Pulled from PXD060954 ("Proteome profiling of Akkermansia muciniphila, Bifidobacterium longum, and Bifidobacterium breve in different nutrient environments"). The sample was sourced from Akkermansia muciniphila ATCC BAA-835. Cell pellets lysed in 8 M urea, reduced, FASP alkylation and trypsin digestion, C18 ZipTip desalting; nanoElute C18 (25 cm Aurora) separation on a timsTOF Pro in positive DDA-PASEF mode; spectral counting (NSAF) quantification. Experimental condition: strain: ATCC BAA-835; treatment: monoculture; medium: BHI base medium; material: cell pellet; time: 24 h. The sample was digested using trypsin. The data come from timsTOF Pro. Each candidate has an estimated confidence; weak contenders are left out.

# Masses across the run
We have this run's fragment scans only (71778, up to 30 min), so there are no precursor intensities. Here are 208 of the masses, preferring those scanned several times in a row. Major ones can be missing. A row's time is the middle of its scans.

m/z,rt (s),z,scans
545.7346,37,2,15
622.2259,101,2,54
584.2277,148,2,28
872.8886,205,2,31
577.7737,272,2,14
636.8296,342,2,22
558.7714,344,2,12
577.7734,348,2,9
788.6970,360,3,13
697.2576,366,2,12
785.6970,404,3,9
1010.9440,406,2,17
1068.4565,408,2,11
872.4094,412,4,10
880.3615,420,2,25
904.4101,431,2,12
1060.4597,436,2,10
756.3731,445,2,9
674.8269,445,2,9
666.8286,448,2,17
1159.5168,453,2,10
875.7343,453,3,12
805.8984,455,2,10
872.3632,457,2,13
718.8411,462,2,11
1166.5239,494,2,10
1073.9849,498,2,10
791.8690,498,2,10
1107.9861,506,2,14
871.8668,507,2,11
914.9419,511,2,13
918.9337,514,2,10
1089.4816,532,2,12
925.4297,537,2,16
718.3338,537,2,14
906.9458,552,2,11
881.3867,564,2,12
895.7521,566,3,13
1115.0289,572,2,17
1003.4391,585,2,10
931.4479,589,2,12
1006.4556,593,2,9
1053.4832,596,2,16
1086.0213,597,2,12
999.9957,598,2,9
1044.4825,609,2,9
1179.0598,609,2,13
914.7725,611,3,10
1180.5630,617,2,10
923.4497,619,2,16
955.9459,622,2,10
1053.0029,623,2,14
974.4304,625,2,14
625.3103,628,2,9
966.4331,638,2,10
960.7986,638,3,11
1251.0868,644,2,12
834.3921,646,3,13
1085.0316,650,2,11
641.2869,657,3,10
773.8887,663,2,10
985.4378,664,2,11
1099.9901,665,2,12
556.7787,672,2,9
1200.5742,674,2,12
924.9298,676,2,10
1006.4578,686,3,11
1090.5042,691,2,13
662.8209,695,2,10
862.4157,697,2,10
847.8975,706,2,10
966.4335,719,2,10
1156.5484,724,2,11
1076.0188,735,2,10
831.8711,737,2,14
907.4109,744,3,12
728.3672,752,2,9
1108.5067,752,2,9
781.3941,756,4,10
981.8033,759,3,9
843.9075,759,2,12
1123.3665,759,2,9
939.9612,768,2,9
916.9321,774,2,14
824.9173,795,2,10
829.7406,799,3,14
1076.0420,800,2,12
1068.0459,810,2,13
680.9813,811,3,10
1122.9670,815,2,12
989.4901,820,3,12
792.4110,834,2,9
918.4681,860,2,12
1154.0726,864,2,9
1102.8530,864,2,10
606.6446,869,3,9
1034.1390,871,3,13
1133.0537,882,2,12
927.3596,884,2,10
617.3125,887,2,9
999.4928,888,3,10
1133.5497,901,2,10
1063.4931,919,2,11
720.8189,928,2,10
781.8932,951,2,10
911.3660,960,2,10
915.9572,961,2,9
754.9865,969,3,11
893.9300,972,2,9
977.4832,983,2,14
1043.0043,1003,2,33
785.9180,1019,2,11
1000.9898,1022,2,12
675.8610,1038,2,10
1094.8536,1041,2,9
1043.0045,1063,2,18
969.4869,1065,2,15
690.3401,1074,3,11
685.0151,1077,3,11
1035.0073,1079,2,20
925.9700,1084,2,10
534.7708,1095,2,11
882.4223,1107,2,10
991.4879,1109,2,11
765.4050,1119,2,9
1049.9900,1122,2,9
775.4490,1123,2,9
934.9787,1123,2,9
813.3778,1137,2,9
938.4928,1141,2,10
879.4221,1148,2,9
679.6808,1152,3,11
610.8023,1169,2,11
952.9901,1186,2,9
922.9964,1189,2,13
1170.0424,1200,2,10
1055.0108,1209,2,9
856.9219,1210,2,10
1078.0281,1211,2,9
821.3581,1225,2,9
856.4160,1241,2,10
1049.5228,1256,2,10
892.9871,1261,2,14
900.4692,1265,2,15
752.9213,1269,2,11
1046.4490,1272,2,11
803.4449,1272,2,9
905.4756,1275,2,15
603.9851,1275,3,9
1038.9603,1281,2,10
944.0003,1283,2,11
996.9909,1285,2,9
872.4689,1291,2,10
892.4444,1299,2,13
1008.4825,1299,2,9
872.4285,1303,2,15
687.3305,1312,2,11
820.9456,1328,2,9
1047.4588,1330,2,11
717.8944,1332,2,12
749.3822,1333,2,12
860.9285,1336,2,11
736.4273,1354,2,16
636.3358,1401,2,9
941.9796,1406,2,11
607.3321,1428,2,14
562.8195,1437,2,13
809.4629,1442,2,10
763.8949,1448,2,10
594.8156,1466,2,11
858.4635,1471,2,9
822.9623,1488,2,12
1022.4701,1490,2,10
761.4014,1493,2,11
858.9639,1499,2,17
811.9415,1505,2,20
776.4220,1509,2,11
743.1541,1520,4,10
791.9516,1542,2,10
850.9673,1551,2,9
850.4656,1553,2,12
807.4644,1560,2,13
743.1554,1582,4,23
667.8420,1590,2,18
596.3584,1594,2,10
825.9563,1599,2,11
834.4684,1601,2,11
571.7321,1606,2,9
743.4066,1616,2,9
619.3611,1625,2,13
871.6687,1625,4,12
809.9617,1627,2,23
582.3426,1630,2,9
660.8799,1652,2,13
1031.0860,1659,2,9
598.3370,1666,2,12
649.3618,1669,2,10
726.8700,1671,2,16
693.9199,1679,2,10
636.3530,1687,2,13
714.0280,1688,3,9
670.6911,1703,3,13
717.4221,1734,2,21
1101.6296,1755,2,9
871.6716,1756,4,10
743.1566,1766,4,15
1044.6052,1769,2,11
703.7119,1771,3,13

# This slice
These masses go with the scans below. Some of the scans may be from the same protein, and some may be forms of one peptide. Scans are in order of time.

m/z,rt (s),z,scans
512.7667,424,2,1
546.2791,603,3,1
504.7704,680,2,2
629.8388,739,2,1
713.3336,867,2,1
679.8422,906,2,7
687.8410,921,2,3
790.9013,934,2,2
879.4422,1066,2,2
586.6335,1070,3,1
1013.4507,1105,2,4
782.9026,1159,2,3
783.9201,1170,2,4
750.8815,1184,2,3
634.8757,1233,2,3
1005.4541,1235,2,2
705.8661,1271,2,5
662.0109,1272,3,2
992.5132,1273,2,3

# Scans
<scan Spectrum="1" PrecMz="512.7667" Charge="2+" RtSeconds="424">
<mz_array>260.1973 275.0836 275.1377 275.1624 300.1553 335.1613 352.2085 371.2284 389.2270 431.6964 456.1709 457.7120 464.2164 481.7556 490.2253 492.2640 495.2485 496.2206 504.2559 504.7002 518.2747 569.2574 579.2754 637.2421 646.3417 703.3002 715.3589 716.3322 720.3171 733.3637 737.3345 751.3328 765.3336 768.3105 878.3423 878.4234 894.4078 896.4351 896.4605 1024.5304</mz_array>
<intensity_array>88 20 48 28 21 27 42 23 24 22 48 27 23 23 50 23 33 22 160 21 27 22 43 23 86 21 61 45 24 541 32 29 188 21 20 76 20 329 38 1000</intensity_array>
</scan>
Fragment annotation: {"260.1973": "y2+", "275.1377": "b2-NH3+", "371.2284": "y3-H2O+", "490.2253": "b4-NH3+", "504.2559": "p-NH3++", "518.2747": "y4+", "646.3417": "y5+", "715.3589": "y6-H2O+", "716.3322": "y6-NH3+", "733.3637": "y6+", "765.3336": "b6+", "878.4234": "b7+", "896.4351": "y7+", "1024.5304": "p+"}
ID: KYSQEELK (confident)

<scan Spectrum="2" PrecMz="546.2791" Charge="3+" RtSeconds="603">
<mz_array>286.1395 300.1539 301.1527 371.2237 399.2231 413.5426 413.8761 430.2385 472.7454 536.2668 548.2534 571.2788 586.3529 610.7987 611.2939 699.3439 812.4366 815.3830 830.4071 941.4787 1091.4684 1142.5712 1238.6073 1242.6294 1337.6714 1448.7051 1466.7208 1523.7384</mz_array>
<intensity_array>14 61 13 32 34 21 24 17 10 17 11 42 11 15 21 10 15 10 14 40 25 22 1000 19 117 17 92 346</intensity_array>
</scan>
Fragment annotation: {"286.1395": "internal-GEV", "300.1539": "b3+", "399.2231": "b4+", "430.2385": "y4+", "571.2788": "y10++", "610.7987": "y11-H2O++", "611.2939": "y11-NH3++", "812.4366": "y7+", "941.4787": "y8+", "1238.6073": "y11+", "1337.6714": "y12+", "1448.7051": "y13-H2O+", "1466.7208": "y13+", "1523.7384": "y14+"}
ID: IGEVPAEEPERPASR (confident)

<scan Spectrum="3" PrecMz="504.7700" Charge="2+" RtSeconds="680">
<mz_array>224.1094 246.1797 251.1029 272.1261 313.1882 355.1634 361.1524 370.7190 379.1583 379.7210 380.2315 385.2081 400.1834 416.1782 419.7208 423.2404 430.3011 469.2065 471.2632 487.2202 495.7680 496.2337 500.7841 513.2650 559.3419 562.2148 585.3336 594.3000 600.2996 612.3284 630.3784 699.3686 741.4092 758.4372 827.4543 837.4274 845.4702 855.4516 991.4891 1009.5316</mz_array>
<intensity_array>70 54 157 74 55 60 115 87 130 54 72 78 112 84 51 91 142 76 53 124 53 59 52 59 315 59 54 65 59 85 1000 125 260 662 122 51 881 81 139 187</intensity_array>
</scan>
Fragment annotation: {"246.1797": "y2+", "251.1029": "b2+", "361.1524": "b3-H2O+", "370.7190": "y7-H2O++", "379.1583": "b3+", "379.7210": "y7++", "385.2081": "internal-AEAL", "400.1834": "internal-QAEA", "416.1782": "internal-SQAE", "423.2404": "y8++", "430.3011": "y4+", "495.7680": "p-H2O++", "559.3419": "y5+", "562.2148": "b5-NH3+", "630.3784": "y6+", "741.4092": "y7-NH3+", "758.4372": "y7+", "827.4543": "y8-H2O+", "845.4702": "y8+"}
ID: YSQAEALVK (confident)

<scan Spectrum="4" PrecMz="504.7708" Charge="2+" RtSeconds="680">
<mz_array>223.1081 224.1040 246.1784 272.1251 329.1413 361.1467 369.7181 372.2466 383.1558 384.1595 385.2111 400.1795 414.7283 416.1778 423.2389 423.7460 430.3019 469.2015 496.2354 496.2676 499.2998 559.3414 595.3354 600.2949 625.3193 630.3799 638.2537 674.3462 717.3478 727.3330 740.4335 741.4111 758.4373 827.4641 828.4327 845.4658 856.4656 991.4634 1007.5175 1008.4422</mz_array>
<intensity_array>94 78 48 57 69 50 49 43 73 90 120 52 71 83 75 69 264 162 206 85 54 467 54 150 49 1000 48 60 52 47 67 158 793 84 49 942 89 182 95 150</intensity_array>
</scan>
The same precursor as scan 3 and at about the same time. Shared peaks include that scan's y2+, y4+, y5+, y6+, y7+, y8+ and y8++.
Fragment annotation: {"223.1081": "a2+", "246.1784": "y2+", "272.1251": "internal-AEA", "329.1413": "internal-QAE", "361.1467": "b3-H2O+", "400.1795": "internal-QAEA", "414.7283": "y8-NH3++", "416.1778": "internal-SQAE", "423.2389": "y8++", "430.3019": "y4+", "559.3414": "y5+", "630.3799": "y6+", "740.4335": "y7-H2O+", "741.4111": "y7-NH3+", "758.4373": "y7+", "827.4641": "y8-H2O+", "828.4327": "y8-NH3+", "845.4658": "y8+"}
ID: YSQAEALVK (confident)

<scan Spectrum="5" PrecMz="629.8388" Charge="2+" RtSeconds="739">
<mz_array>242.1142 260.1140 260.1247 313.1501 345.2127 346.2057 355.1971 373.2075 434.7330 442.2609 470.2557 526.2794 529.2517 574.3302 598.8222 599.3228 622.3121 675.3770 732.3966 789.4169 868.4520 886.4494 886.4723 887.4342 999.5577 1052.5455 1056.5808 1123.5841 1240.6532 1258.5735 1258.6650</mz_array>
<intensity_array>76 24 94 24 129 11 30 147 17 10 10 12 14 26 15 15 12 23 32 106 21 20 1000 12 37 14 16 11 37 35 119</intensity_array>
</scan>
Fragment annotation: {"242.1142": "b3-H2O+", "260.1247": "b3+", "313.1501": "internal-PGGT", "345.2127": "a4+", "355.1971": "b4-H2O+", "373.2075": "b4+", "434.7330": "y10-H2O++", "470.2557": "b5+", "574.3302": "y6+", "675.3770": "y7+", "732.3966": "y8+", "789.4169": "y9+", "868.4520": "y10-H2O+", "886.4723": "y10+", "999.5577": "y11+", "1056.5808": "y12+", "1258.6650": "p+"}
ID: TTGLPGGTGSAIAR (confident)

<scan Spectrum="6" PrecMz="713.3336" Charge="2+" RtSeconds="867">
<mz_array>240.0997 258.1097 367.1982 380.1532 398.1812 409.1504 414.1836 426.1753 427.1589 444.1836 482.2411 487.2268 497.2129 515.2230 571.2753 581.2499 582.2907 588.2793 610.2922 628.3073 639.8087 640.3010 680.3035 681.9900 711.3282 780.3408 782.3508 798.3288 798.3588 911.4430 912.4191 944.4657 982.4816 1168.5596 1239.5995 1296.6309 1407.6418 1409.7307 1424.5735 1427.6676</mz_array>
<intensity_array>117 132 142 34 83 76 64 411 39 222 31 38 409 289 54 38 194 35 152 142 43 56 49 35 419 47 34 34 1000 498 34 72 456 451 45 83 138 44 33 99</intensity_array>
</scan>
Fragment annotation: {"240.0997": "b2-H2O+", "258.1097": "b2+", "367.1982": "y3+", "426.1753": "b3-H2O+", "427.1589": "b3-NH3+", "444.1836": "b3+", "487.2268": "a4+", "497.2129": "b4-H2O+", "515.2230": "b4+", "582.2907": "y5+", "610.2922": "b5-H2O+", "628.3073": "b5+", "639.8087": "y11-H2O++", "640.3010": "y11-NH3++", "711.3282": "y6+", "780.3408": "y7-H2O+", "798.3588": "y7+", "911.4430": "y8+", "982.4816": "y9+", "1168.5596": "y10+", "1296.6309": "y11+"}
ID: EQWALSESQYGK (confident)

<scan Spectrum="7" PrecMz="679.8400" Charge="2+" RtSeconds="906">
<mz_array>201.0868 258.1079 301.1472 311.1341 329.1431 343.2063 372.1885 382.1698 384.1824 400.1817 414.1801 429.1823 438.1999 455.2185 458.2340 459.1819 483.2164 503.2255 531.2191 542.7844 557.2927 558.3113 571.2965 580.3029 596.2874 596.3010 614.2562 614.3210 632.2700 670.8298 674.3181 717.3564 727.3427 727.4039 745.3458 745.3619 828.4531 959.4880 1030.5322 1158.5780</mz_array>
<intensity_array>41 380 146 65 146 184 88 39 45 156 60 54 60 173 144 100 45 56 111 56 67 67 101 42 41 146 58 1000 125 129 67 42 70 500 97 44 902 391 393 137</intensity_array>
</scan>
Fragment annotation: {"201.0868": "b2+", "258.1079": "b3+", "301.1472": "a4+", "311.1341": "b4-H2O+", "329.1431": "b4+", "343.2063": "y3+", "372.1885": "a5+", "382.1698": "b5-H2O+", "400.1817": "b5+", "458.2340": "y4+", "503.2255": "a6+", "531.2191": "b6+", "557.2927": "y5+", "596.3010": "y6-H2O+", "614.2562": "b7-H2O+", "614.3210": "y6+", "632.2700": "b7+", "670.8298": "p-H2O++", "717.3564": "a8+", "727.3427": "b8-H2O+", "727.4039": "y7+", "745.3619": "b8+", "828.4531": "y8+", "959.4880": "y9+", "1030.5322": "y10+", "1158.5780": "y12+"}
ID: AEGAAMTLGVDAPR (confident)

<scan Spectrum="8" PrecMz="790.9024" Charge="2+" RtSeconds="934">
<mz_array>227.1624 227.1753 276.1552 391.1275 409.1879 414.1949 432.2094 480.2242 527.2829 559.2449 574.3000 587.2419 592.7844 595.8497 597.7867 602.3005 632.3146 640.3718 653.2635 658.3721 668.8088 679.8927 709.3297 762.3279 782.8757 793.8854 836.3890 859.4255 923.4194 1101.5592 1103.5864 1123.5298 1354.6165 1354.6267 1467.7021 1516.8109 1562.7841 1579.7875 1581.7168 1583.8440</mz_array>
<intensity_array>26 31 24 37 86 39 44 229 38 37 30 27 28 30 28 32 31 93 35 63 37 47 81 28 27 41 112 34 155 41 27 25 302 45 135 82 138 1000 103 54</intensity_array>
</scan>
Fragment annotation: {"227.1753": "b2+", "409.1879": "y3+", "480.2242": "y4+", "527.2829": "b6-H2O+", "640.3718": "b7-H2O+", "658.3721": "b7+", "668.8088": "y13-H2O++", "836.3890": "y7+", "859.4255": "y8-CH4SO+", "923.4194": "y8+", "1101.5592": "b11+", "1123.5298": "y10+", "1354.6267": "y13+", "1467.7021": "y14+"}
ID: ILSGSSLSQDIASM[+15.9949]R (confident)

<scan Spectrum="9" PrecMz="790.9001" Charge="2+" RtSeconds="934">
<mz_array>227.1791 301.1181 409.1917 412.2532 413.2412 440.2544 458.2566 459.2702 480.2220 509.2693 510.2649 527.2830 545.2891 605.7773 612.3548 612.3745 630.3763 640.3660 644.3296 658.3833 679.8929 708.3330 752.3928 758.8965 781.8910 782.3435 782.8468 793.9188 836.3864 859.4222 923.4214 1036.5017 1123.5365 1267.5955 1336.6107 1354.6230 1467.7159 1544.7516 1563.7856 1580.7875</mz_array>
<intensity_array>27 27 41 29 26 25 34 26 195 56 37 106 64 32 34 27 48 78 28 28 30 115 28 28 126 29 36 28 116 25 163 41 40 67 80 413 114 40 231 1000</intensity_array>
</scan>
Same precursor as scan 8 and at about the same time. Shared peaks include scan 8's b7+, y3+, y4+, y7+, y8+, y10+, y13+ and y14+.
Fragment annotation: {"227.1791": "b2+", "409.1917": "y3+", "440.2544": "b5-H2O+", "458.2566": "b5+", "480.2220": "y4+", "527.2830": "b6-H2O+", "545.2891": "b6+", "630.3763": "a7+", "640.3660": "b7-H2O+", "644.3296": "y6-CH4SO+", "658.3833": "b7+", "708.3330": "y6+", "758.8965": "p-CH4SO++", "781.8910": "p-H2O++", "836.3864": "y7+", "859.4222": "y8-CH4SO+", "923.4214": "y8+", "1036.5017": "y9+", "1123.5365": "y10+", "1267.5955": "y12+", "1336.6107": "y13-H2O+", "1354.6230": "y13+", "1467.7159": "y14+", "1580.7875": "p+"}
ID: ILSGSSLSQDIASM[+15.9949]R (confident)

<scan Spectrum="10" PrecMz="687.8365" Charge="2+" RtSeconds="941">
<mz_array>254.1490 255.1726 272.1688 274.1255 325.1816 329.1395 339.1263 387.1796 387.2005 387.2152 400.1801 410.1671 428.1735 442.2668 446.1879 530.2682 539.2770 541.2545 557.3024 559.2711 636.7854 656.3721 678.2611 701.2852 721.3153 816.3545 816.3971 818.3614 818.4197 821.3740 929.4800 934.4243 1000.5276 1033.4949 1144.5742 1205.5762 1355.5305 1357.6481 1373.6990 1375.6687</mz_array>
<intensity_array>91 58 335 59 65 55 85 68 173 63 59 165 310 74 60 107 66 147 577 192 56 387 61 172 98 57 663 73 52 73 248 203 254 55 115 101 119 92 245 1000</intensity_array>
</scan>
Fragment annotation: {"272.1688": "y2+", "387.2005": "y3+", "428.1735": "b5-H2O+", "446.1879": "b5+", "541.2545": "b6-H2O+", "557.3024": "y5+", "559.2711": "b6+", "656.3721": "y6+", "701.2852": "b7-H2O+", "816.3971": "y7+", "818.3614": "b8+", "929.4800": "y8+", "1000.5276": "y9+", "1144.5742": "y11+"}
ID: ETGSALC[+57.0215]VGLDPR (fairly confident)

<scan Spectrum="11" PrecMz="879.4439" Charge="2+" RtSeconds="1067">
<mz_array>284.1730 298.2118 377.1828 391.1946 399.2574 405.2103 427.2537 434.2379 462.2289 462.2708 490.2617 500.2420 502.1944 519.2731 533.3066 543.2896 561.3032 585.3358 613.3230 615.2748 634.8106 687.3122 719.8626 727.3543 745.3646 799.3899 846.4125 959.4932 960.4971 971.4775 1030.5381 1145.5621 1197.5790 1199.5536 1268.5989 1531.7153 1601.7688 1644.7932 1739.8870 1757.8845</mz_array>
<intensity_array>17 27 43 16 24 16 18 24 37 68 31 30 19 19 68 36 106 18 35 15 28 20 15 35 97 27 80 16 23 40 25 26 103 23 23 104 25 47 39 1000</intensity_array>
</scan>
Fragment annotation: {"298.2118": "b3+", "399.2574": "a4+", "427.2537": "b4+", "519.2731": "y4+", "585.3358": "a5+", "613.3230": "b5+", "727.3543": "y6-H2O+", "745.3646": "y6+", "799.3899": "b7+", "846.4125": "y7+", "959.4932": "y8+", "1030.5381": "y9+", "1145.5621": "y10+", "1531.7153": "y13+", "1644.7932": "y14+", "1757.8845": "p+"}
ID: LIAEWDALTPEDKEK (fairly confident)
Further peaks fit a co-eluting peptide: VGYGIAPEPVC[+57.0215]SMLHK/2 at m/z 879.44, with b5+ 490.2617, y8+ 971.4775, y11+ 1268.5989, y14+ 1601.7688

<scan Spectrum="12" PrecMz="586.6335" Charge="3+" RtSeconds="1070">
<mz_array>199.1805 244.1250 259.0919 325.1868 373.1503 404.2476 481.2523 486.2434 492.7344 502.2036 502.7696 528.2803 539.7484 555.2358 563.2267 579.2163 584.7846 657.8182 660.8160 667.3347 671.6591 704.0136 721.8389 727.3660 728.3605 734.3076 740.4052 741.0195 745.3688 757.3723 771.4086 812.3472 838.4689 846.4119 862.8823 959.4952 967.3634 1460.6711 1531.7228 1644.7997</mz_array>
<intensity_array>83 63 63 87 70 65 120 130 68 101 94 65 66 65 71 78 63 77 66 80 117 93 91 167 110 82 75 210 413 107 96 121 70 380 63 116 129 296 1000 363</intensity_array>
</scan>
The same neutral mass as scan 11, at another charge and at about the same time. Shared peaks include scan 11's y6+, y7+, y8+, y13+ and y14+.
Fragment annotation: {"199.1805": "a2+", "244.1250": "internal-DK", "373.1503": "internal-WDA", "404.2476": "y3+", "657.8182": "y11-NH3++", "721.8389": "y12-H2O++", "727.3660": "y6-H2O+", "728.3605": "b6+", "745.3688": "y6+", "846.4119": "y7+", "959.4952": "y8+", "1460.6711": "y12+", "1531.7228": "y13+", "1644.7997": "y14+"}
ID: LIAEWDALTPEDKEK (confident)

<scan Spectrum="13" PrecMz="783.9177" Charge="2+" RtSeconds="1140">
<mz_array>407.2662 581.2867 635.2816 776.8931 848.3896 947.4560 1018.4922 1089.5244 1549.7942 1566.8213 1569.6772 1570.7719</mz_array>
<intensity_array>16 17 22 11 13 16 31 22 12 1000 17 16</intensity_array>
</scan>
Fragment annotation: {"407.2662": "y3+", "635.2816": "b5+", "848.3896": "b7+", "947.4560": "b8+", "1018.4922": "b9+", "1089.5244": "b10+", "1566.8213": "p+"}
ID: RAYEDVNVAAAFLK (fairly confident)

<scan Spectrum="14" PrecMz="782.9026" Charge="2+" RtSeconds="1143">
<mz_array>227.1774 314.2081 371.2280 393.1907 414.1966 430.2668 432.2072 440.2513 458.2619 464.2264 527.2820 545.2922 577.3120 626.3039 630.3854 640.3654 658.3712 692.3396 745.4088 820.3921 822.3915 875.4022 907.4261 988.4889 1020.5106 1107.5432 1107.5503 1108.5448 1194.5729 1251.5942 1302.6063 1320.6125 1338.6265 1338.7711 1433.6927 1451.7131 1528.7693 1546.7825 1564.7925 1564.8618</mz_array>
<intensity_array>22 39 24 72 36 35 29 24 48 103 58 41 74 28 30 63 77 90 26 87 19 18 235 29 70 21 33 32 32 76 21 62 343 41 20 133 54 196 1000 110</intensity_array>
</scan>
Relative to scan 9, this peptide measures about 15.99 Da lighter. Recurring here: that scan's b2+, b5+, b6+ and b7+. Moved by the same mass: that scan's y3+ to 393.1907, y4+ to 464.2264, y6+ to 692.3396, y7+ to 820.3921, y8+ to 907.4261.
Fragment annotation: {"227.1774": "b2+", "314.2081": "b3+", "371.2280": "b4+", "393.1907": "y3+", "430.2668": "a5+", "440.2513": "b5-H2O+", "458.2619": "b5+", "464.2264": "y4+", "527.2820": "b6-H2O+", "545.2922": "b6+", "577.3120": "y5+", "626.3039": "y12++", "640.3654": "b7-H2O+", "658.3712": "b7+", "692.3396": "y6+", "745.4088": "b8+", "820.3921": "y7+", "907.4261": "y8+", "988.4889": "b10+", "1020.5106": "y9+", "1107.5432": "y10+", "1194.5729": "y11+", "1251.5942": "y12+", "1320.6125": "y13-H2O+", "1338.6265": "y13+", "1433.6927": "y14-H2O+", "1451.7131": "y14+", "1564.7925": "p+"}
ID: ILSGSSLSQDIASMR (confident)

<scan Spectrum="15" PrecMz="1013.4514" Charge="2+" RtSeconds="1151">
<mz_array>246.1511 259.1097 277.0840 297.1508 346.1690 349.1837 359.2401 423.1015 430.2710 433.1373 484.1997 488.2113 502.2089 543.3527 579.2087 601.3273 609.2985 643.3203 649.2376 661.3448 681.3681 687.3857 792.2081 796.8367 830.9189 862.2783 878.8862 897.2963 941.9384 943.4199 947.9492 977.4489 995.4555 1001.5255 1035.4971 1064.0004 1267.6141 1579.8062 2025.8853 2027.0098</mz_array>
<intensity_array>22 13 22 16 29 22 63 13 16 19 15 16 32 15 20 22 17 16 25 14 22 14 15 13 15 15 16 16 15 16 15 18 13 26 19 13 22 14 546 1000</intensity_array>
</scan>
Fragment annotation: {"246.1511": "y2+", "359.2401": "y3+", "430.2710": "y4+", "484.1997": "b5-H2O+", "502.2089": "b5+", "543.3527": "y5+", "649.2376": "b6+", "1001.5255": "y9+"}
ID: AAETEM[+15.9949]DC[+57.0215]TPETMLALAR (fairly confident)

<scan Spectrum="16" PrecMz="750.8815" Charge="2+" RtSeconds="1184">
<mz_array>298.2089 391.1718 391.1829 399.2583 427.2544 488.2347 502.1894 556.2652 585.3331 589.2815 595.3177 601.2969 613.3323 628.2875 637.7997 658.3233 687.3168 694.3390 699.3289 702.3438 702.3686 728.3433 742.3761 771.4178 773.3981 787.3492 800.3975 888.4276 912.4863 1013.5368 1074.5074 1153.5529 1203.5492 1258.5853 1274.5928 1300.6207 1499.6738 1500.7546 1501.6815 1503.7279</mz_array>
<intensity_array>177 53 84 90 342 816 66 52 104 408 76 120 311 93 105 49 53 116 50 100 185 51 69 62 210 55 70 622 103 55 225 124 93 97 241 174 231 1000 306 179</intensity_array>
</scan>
Compared with scan 11, this peptide measures about 257.12 Da lighter. The peaks in common include scan 11's b3+, b4+ and b5+. Moved by the same mass: scan 11's y6+ to 488.2347 (y4+ here), y7+ to 589.2815 (y5+ here), y8+ to 702.3686 (y6+ here), y9+ to 773.3981 (y7+ here), y10+ to 888.4276 (y8+ here).
Fragment annotation: {"298.2089": "b3+", "391.1829": "y3+", "399.2583": "a4+", "427.2544": "b4+", "488.2347": "y4+", "502.1894": "internal-AEWD", "589.2815": "y5+", "595.3177": "b5-H2O+", "613.3323": "b5+", "637.7997": "y11++", "694.3390": "y12++", "702.3686": "y6+", "742.3761": "p-NH3++", "773.3981": "y7+", "888.4276": "y8+", "912.4863": "b8+", "1013.5368": "b9+", "1074.5074": "y9+", "1203.5492": "y10+", "1274.5928": "y11+", "1500.7546": "p+"}
ID: LIAEWDALTPEDK (confident)

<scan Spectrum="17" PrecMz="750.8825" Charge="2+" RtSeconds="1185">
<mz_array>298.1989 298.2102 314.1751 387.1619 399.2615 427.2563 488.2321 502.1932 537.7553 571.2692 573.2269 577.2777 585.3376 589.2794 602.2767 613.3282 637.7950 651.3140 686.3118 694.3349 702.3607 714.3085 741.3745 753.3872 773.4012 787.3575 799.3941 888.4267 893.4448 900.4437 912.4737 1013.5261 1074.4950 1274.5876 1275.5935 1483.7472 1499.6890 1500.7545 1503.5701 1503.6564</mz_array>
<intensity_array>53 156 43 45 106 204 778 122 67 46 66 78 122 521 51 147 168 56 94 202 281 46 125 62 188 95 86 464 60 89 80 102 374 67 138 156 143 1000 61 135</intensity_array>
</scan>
The same precursor as scan 16 and at about the same time. The peaks in common include that scan's y5+, y6+, y7+, y8+, y9+, y11+, y11++ and y12++.
Fragment annotation: {"298.2102": "b3+", "387.1619": "internal-AEW", "427.2563": "b4+", "488.2321": "y4+", "502.1932": "internal-AEWD", "537.7553": "y9++", "571.2692": "y5-H2O+", "585.3376": "a5+", "589.2794": "y5+", "602.2767": "y10++", "613.3282": "b5+", "637.7950": "y11++", "694.3349": "y12++", "702.3607": "y6+", "773.4012": "y7+", "799.3941": "b7+", "888.4267": "y8+", "912.4737": "b8+", "1013.5261": "b9+", "1074.4950": "y9+", "1274.5876": "y11+", "1500.7545": "p+"}
ID: LIAEWDALTPEDK (confident)

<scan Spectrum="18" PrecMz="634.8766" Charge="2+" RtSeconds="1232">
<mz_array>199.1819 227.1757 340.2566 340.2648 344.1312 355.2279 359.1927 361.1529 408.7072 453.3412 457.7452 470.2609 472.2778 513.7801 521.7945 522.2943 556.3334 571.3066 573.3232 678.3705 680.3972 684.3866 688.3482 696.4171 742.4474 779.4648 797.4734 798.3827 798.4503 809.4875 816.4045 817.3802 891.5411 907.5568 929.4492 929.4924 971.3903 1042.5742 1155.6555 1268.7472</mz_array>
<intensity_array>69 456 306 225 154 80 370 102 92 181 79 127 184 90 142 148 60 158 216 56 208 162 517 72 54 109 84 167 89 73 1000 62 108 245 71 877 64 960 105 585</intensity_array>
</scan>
Fragment annotation: {"199.1819": "a2+", "227.1757": "b2+", "340.2566": "b3+", "359.1927": "y3+", "408.7072": "y7++", "453.3412": "b4+", "470.2609": "internal-LLQD", "472.2778": "y4+", "521.7945": "y9++", "522.2943": "y9++ 13C", "573.3232": "y5+", "688.3482": "y6+", "696.4171": "b6+", "779.4648": "b7-H2O+", "797.4734": "b7+", "816.4045": "y7+", "929.4924": "y8+", "1042.5742": "y9+", "1155.6555": "y10+", "1268.7472": "p+"}
ID: ILLLQDTLPDK (confident)

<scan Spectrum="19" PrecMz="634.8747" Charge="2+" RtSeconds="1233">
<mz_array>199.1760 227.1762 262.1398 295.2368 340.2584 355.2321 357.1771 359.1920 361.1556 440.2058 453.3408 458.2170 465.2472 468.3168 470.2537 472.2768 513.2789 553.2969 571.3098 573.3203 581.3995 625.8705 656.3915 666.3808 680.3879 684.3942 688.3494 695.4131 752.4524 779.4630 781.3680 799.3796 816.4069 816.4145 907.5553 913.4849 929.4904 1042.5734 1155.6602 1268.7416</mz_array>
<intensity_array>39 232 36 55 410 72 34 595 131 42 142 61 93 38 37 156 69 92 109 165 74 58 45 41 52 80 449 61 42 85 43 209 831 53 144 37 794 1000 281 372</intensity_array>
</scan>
Same precursor as scan 18 and at about the same time. Recurring here: that scan's y3+, y4+, y5+, y6+, y7+, y8+, y9+ and y10+.
Fragment annotation: {"227.1762": "b2+", "262.1398": "y2+", "340.2584": "b3+", "355.2321": "internal-LLQ", "357.1771": "internal-LQD", "359.1920": "y3+", "453.3408": "b4+", "465.2472": "y8++", "468.3168": "internal-LLLQ", "472.2768": "y4+", "513.2789": "y9-NH3++", "573.3203": "y5+", "581.3995": "b5+", "625.8705": "p-H2O++", "688.3494": "y6+", "779.4630": "b7-H2O+", "799.3796": "y7-NH3+", "816.4069": "y7+", "929.4904": "y8+", "1042.5734": "y9+", "1155.6602": "y10+", "1268.7416": "p+"}
ID: ILLLQDTLPDK (confident)

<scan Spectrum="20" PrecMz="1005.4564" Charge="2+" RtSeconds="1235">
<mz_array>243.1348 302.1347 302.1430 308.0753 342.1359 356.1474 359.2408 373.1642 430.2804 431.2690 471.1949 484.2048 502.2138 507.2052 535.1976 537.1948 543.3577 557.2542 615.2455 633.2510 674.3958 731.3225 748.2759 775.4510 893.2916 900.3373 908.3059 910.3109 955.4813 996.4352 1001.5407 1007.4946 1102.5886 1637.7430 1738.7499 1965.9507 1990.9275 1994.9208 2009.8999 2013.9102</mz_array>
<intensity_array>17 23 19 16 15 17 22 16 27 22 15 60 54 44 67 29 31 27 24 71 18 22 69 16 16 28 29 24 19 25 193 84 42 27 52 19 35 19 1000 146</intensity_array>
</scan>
Compared with scan 15, the neutral mass is about 15.99 Da lighter. Recurring here: that scan's b5+, y3+, y4+, y5+ and y9+. Moved by the same mass: that scan's b6+ to 633.2510.
Fragment annotation: {"302.1347": "internal-AET", "359.2408": "y3+", "430.2804": "y4+", "484.2048": "b5-H2O+", "502.2138": "b5+", "543.3577": "y5+", "615.2455": "b6-H2O+", "633.2510": "b6+", "674.3958": "y6+", "748.2759": "b7+", "775.4510": "y7+", "908.3059": "b8+", "996.4352": "p-H2O++", "1001.5407": "y9+", "1102.5886": "y10+", "1637.7430": "y14+", "1738.7499": "y15+", "2009.8999": "p+"}
ID: AAETEMDC[+57.0215]TPETMLALAR (fairly confident)

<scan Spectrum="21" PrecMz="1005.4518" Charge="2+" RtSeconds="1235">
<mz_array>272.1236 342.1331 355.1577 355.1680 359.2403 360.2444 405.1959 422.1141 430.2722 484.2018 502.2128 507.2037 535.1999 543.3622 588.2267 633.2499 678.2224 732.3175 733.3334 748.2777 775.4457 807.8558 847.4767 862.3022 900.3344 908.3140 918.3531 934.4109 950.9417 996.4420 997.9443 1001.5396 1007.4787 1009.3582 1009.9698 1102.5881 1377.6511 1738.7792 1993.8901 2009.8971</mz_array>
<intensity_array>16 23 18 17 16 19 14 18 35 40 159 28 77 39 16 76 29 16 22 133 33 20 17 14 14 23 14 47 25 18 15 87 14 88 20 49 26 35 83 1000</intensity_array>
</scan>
The same precursor as scan 20 and at about the same time. Shared peaks include that scan's b8+, y3+, y4+, y5+, y7+, y9+, y10+ and y15+.
Fragment annotation: {"272.1236": "b3+", "355.1577": "b4-H2O+", "359.2403": "y3+", "430.2722": "y4+", "484.2018": "b5-H2O+", "502.2128": "b5+", "543.3622": "y5+", "633.2499": "b6+", "748.2777": "b7+", "775.4457": "y7+", "908.3140": "b8+", "934.4109": "y16++", "996.4420": "p-H2O++", "1001.5396": "y9+", "1009.3582": "b9+", "1102.5881": "y10+", "1377.6511": "y12+", "1738.7792": "y15+", "2009.8971": "p+"}
ID: AAETEMDC[+57.0215]TPETMLALAR (confident)

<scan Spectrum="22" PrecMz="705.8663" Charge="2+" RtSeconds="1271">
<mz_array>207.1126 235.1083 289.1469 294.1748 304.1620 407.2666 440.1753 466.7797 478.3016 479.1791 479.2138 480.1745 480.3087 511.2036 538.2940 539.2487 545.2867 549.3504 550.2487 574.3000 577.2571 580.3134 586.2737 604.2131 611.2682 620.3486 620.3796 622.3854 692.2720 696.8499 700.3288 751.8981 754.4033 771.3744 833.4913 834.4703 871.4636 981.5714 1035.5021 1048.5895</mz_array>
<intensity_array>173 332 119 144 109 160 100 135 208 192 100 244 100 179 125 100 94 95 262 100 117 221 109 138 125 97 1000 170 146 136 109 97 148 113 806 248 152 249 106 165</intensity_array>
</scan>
Fragment annotation: {"207.1126": "a2+", "235.1083": "b2+", "407.2666": "y3+", "466.7797": "y9++", "478.3016": "y4+", "479.1791": "b4+", "620.3796": "y6+", "833.4913": "y8+"}
ID: AYEDVNVAAAFLK (confident)

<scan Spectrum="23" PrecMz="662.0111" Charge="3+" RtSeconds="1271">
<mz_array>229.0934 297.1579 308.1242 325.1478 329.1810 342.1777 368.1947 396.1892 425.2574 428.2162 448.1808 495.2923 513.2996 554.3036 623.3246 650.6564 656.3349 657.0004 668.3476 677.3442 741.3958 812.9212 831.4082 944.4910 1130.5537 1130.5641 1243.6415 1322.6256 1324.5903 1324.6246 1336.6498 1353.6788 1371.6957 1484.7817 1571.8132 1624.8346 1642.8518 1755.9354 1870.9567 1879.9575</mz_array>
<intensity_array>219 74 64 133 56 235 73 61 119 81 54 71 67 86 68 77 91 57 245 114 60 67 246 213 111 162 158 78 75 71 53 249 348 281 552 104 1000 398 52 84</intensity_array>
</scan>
Fragment annotation: {"229.0934": "b2+", "325.1478": "b3-NH3+", "329.1810": "internal-SIQ", "342.1777": "b3+", "396.1892": "b4-NH3+", "425.2574": "y3+", "428.2162": "internal-QLGE", "554.3036": "y4+", "656.3349": "p-NH3+++", "668.3476": "y5+", "677.3442": "y11-H2O++", "741.3958": "b7+", "812.9212": "y14-H2O++", "831.4082": "y6+", "944.4910": "y7+", "1130.5537": "y9+", "1243.6415": "y10+", "1353.6788": "y11-H2O+", "1371.6957": "y11+", "1484.7817": "y12+", "1571.8132": "y13+", "1624.8346": "y14-H2O+", "1642.8518": "y14+", "1755.9354": "y15+"}
ID: NNLASIQLGELYNEIHR (confident)

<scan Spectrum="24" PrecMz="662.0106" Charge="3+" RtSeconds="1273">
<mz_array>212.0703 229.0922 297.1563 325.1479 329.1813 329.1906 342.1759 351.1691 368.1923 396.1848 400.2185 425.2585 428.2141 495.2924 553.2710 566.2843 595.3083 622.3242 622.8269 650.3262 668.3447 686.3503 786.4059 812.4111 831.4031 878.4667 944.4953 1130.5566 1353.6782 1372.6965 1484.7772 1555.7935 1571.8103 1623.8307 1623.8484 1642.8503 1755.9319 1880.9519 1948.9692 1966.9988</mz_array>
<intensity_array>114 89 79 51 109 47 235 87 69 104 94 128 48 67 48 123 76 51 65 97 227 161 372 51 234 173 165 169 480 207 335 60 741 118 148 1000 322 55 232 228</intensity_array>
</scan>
Same precursor as scan 23 and at about the same time. Shared peaks include that scan's y5+, y6+, y7+, y9+, y12+, y13+, y14+ and y15+.
Fragment annotation: {"229.0922": "b2+", "325.1479": "b3-NH3+", "329.1813": "internal-SIQ", "342.1759": "b3+", "396.1848": "b4-NH3+", "400.2185": "internal-ASIQ", "425.2585": "y3+", "428.2141": "internal-QLGE", "622.3242": "y10++", "622.8269": "y10++ 13C", "650.3262": "y5-H2O+", "668.3447": "y5+", "686.3503": "y11++", "786.4059": "y13++", "831.4031": "y6+", "878.4667": "y15++", "944.4953": "y7+", "1130.5566": "y9+", "1353.6782": "y11-H2O+", "1484.7772": "y12+", "1571.8103": "y13+", "1642.8503": "y14+", "1755.9319": "y15+"}
ID: NNLASIQLGELYNEIHR (confident)

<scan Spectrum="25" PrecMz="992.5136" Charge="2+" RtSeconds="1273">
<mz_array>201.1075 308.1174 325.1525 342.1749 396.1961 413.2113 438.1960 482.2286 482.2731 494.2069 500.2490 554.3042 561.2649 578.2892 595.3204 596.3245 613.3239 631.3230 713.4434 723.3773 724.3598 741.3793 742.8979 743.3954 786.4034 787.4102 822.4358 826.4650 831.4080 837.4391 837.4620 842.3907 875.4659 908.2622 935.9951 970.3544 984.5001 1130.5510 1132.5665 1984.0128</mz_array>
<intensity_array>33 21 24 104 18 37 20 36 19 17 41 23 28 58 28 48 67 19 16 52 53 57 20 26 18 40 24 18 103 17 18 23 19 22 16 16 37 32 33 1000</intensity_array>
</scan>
Same neutral mass as scan 23, at another charge and at about the same time. Shared peaks include that scan's b3+, b7+, y4+, y6+ and y9+.
Fragment annotation: {"325.1525": "b3-NH3+", "342.1749": "b3+", "413.2113": "b4+", "482.2286": "b5-H2O+", "500.2490": "b5+", "554.3042": "y4+", "595.3204": "b6-H2O+", "613.3239": "b6+", "723.3773": "b7-H2O+", "724.3598": "b7-NH3+", "741.3793": "b7+", "742.8979": "y12++", "743.3954": "y12++ 13C", "786.4034": "y13++", "831.4080": "y6+", "837.4391": "b8-NH3+", "1130.5510": "y9+", "1984.0128": "p+"}
ID: NNLASIQLGELYNEIHR (confident)

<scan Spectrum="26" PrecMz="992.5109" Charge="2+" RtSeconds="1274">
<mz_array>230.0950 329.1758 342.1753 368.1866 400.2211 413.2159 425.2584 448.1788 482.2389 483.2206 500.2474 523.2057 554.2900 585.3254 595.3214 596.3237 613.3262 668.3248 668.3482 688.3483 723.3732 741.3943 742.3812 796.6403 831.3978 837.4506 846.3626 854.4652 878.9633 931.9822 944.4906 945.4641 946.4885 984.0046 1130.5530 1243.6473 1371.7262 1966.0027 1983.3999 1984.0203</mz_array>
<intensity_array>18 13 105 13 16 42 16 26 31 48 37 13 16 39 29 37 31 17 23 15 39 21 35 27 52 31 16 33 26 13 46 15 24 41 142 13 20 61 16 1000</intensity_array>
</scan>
Same neutral mass as scan 24, at another charge and at about the same time. Recurring here: scan 24's b3+, y3+, y5+, y6+, y7+ and y9+.
Fragment annotation: {"342.1753": "b3+", "413.2159": "b4+", "425.2584": "y3+", "482.2389": "b5-H2O+", "483.2206": "b5-NH3+", "500.2474": "b5+", "595.3214": "b6-H2O+", "613.3262": "b6+", "668.3482": "y5+", "723.3732": "b7-H2O+", "741.3943": "b7+", "831.3978": "y6+", "837.4506": "b8-NH3+", "854.4652": "b8+", "944.4906": "y7+", "984.0046": "p-NH3++", "1130.5530": "y9+", "1243.6473": "y10+", "1371.7262": "y11+", "1984.0203": "p+"}
ID: NNLASIQLGELYNEIHR (confident)

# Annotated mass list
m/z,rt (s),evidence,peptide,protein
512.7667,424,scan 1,KYSQEELK,Uncharacterized protein (B2UMH9)
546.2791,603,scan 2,IGEVPAEEPERPASR,Uncharacterized protein (B2UMH9)
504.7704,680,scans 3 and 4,YSQAEALVK,Uncharacterized protein (B2UMH9)
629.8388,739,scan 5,TTGLPGGTGSAIAR,Uncharacterized protein (B2UMH9)
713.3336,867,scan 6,EQWALSESQYGK,Uncharacterized protein (B2UMH9)
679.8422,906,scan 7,AEGAAMTLGVDAPR,Uncharacterized protein (B2UMH9)
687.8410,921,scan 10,ETGSALC[+57.0215]VGLDPR,-
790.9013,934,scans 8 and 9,ILSGSSLSQDIASM[+15.9949]R,Uncharacterized protein (B2UMH9)
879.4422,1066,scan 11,LIAEWDALTPEDKEK,Uncharacterized protein (B2UMH9)
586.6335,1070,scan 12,LIAEWDALTPEDKEK,Uncharacterized protein (B2UMH9)
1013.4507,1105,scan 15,AAETEM[+15.9949]DC[+57.0215]TPETMLALAR,Uncharacterized protein (B2UMH9)
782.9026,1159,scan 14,ILSGSSLSQDIASMR,Uncharacterized protein (B2UMH9)
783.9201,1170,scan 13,RAYEDVNVAAAFLK,Uncharacterized protein (B2UMH9)
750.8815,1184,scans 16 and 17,LIAEWDALTPEDK,Uncharacterized protein (B2UMH9)
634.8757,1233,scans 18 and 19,ILLLQDTLPDK,Uncharacterized protein (B2UMH9)
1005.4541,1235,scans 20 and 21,AAETEMDC[+57.0215]TPETMLALAR,Uncharacterized protein (B2UMH9)
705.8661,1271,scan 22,AYEDVNVAAAFLK,Uncharacterized protein (B2UMH9)
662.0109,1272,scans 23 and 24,NNLASIQLGELYNEIHR,Uncharacterized protein (B2UMH9)
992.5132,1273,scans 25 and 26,NNLASIQLGELYNEIHR,Uncharacterized protein (B2UMH9)

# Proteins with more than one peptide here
- Scans 1, 2, 3, 4, 5, 6, 7, 8, 9, 11, 12, 13, 14, 15, 16, 17, 18, 19, 20, 21, 22, 23, 24, 25 and 26: 14 peptides of Uncharacterized protein (Amuc_1717, B2UMH9). These scans cover residues 233-257, 288-295, 310-327, 345-373, 379-401, 445-471, 474-490 and 512-526 of its 530 residues.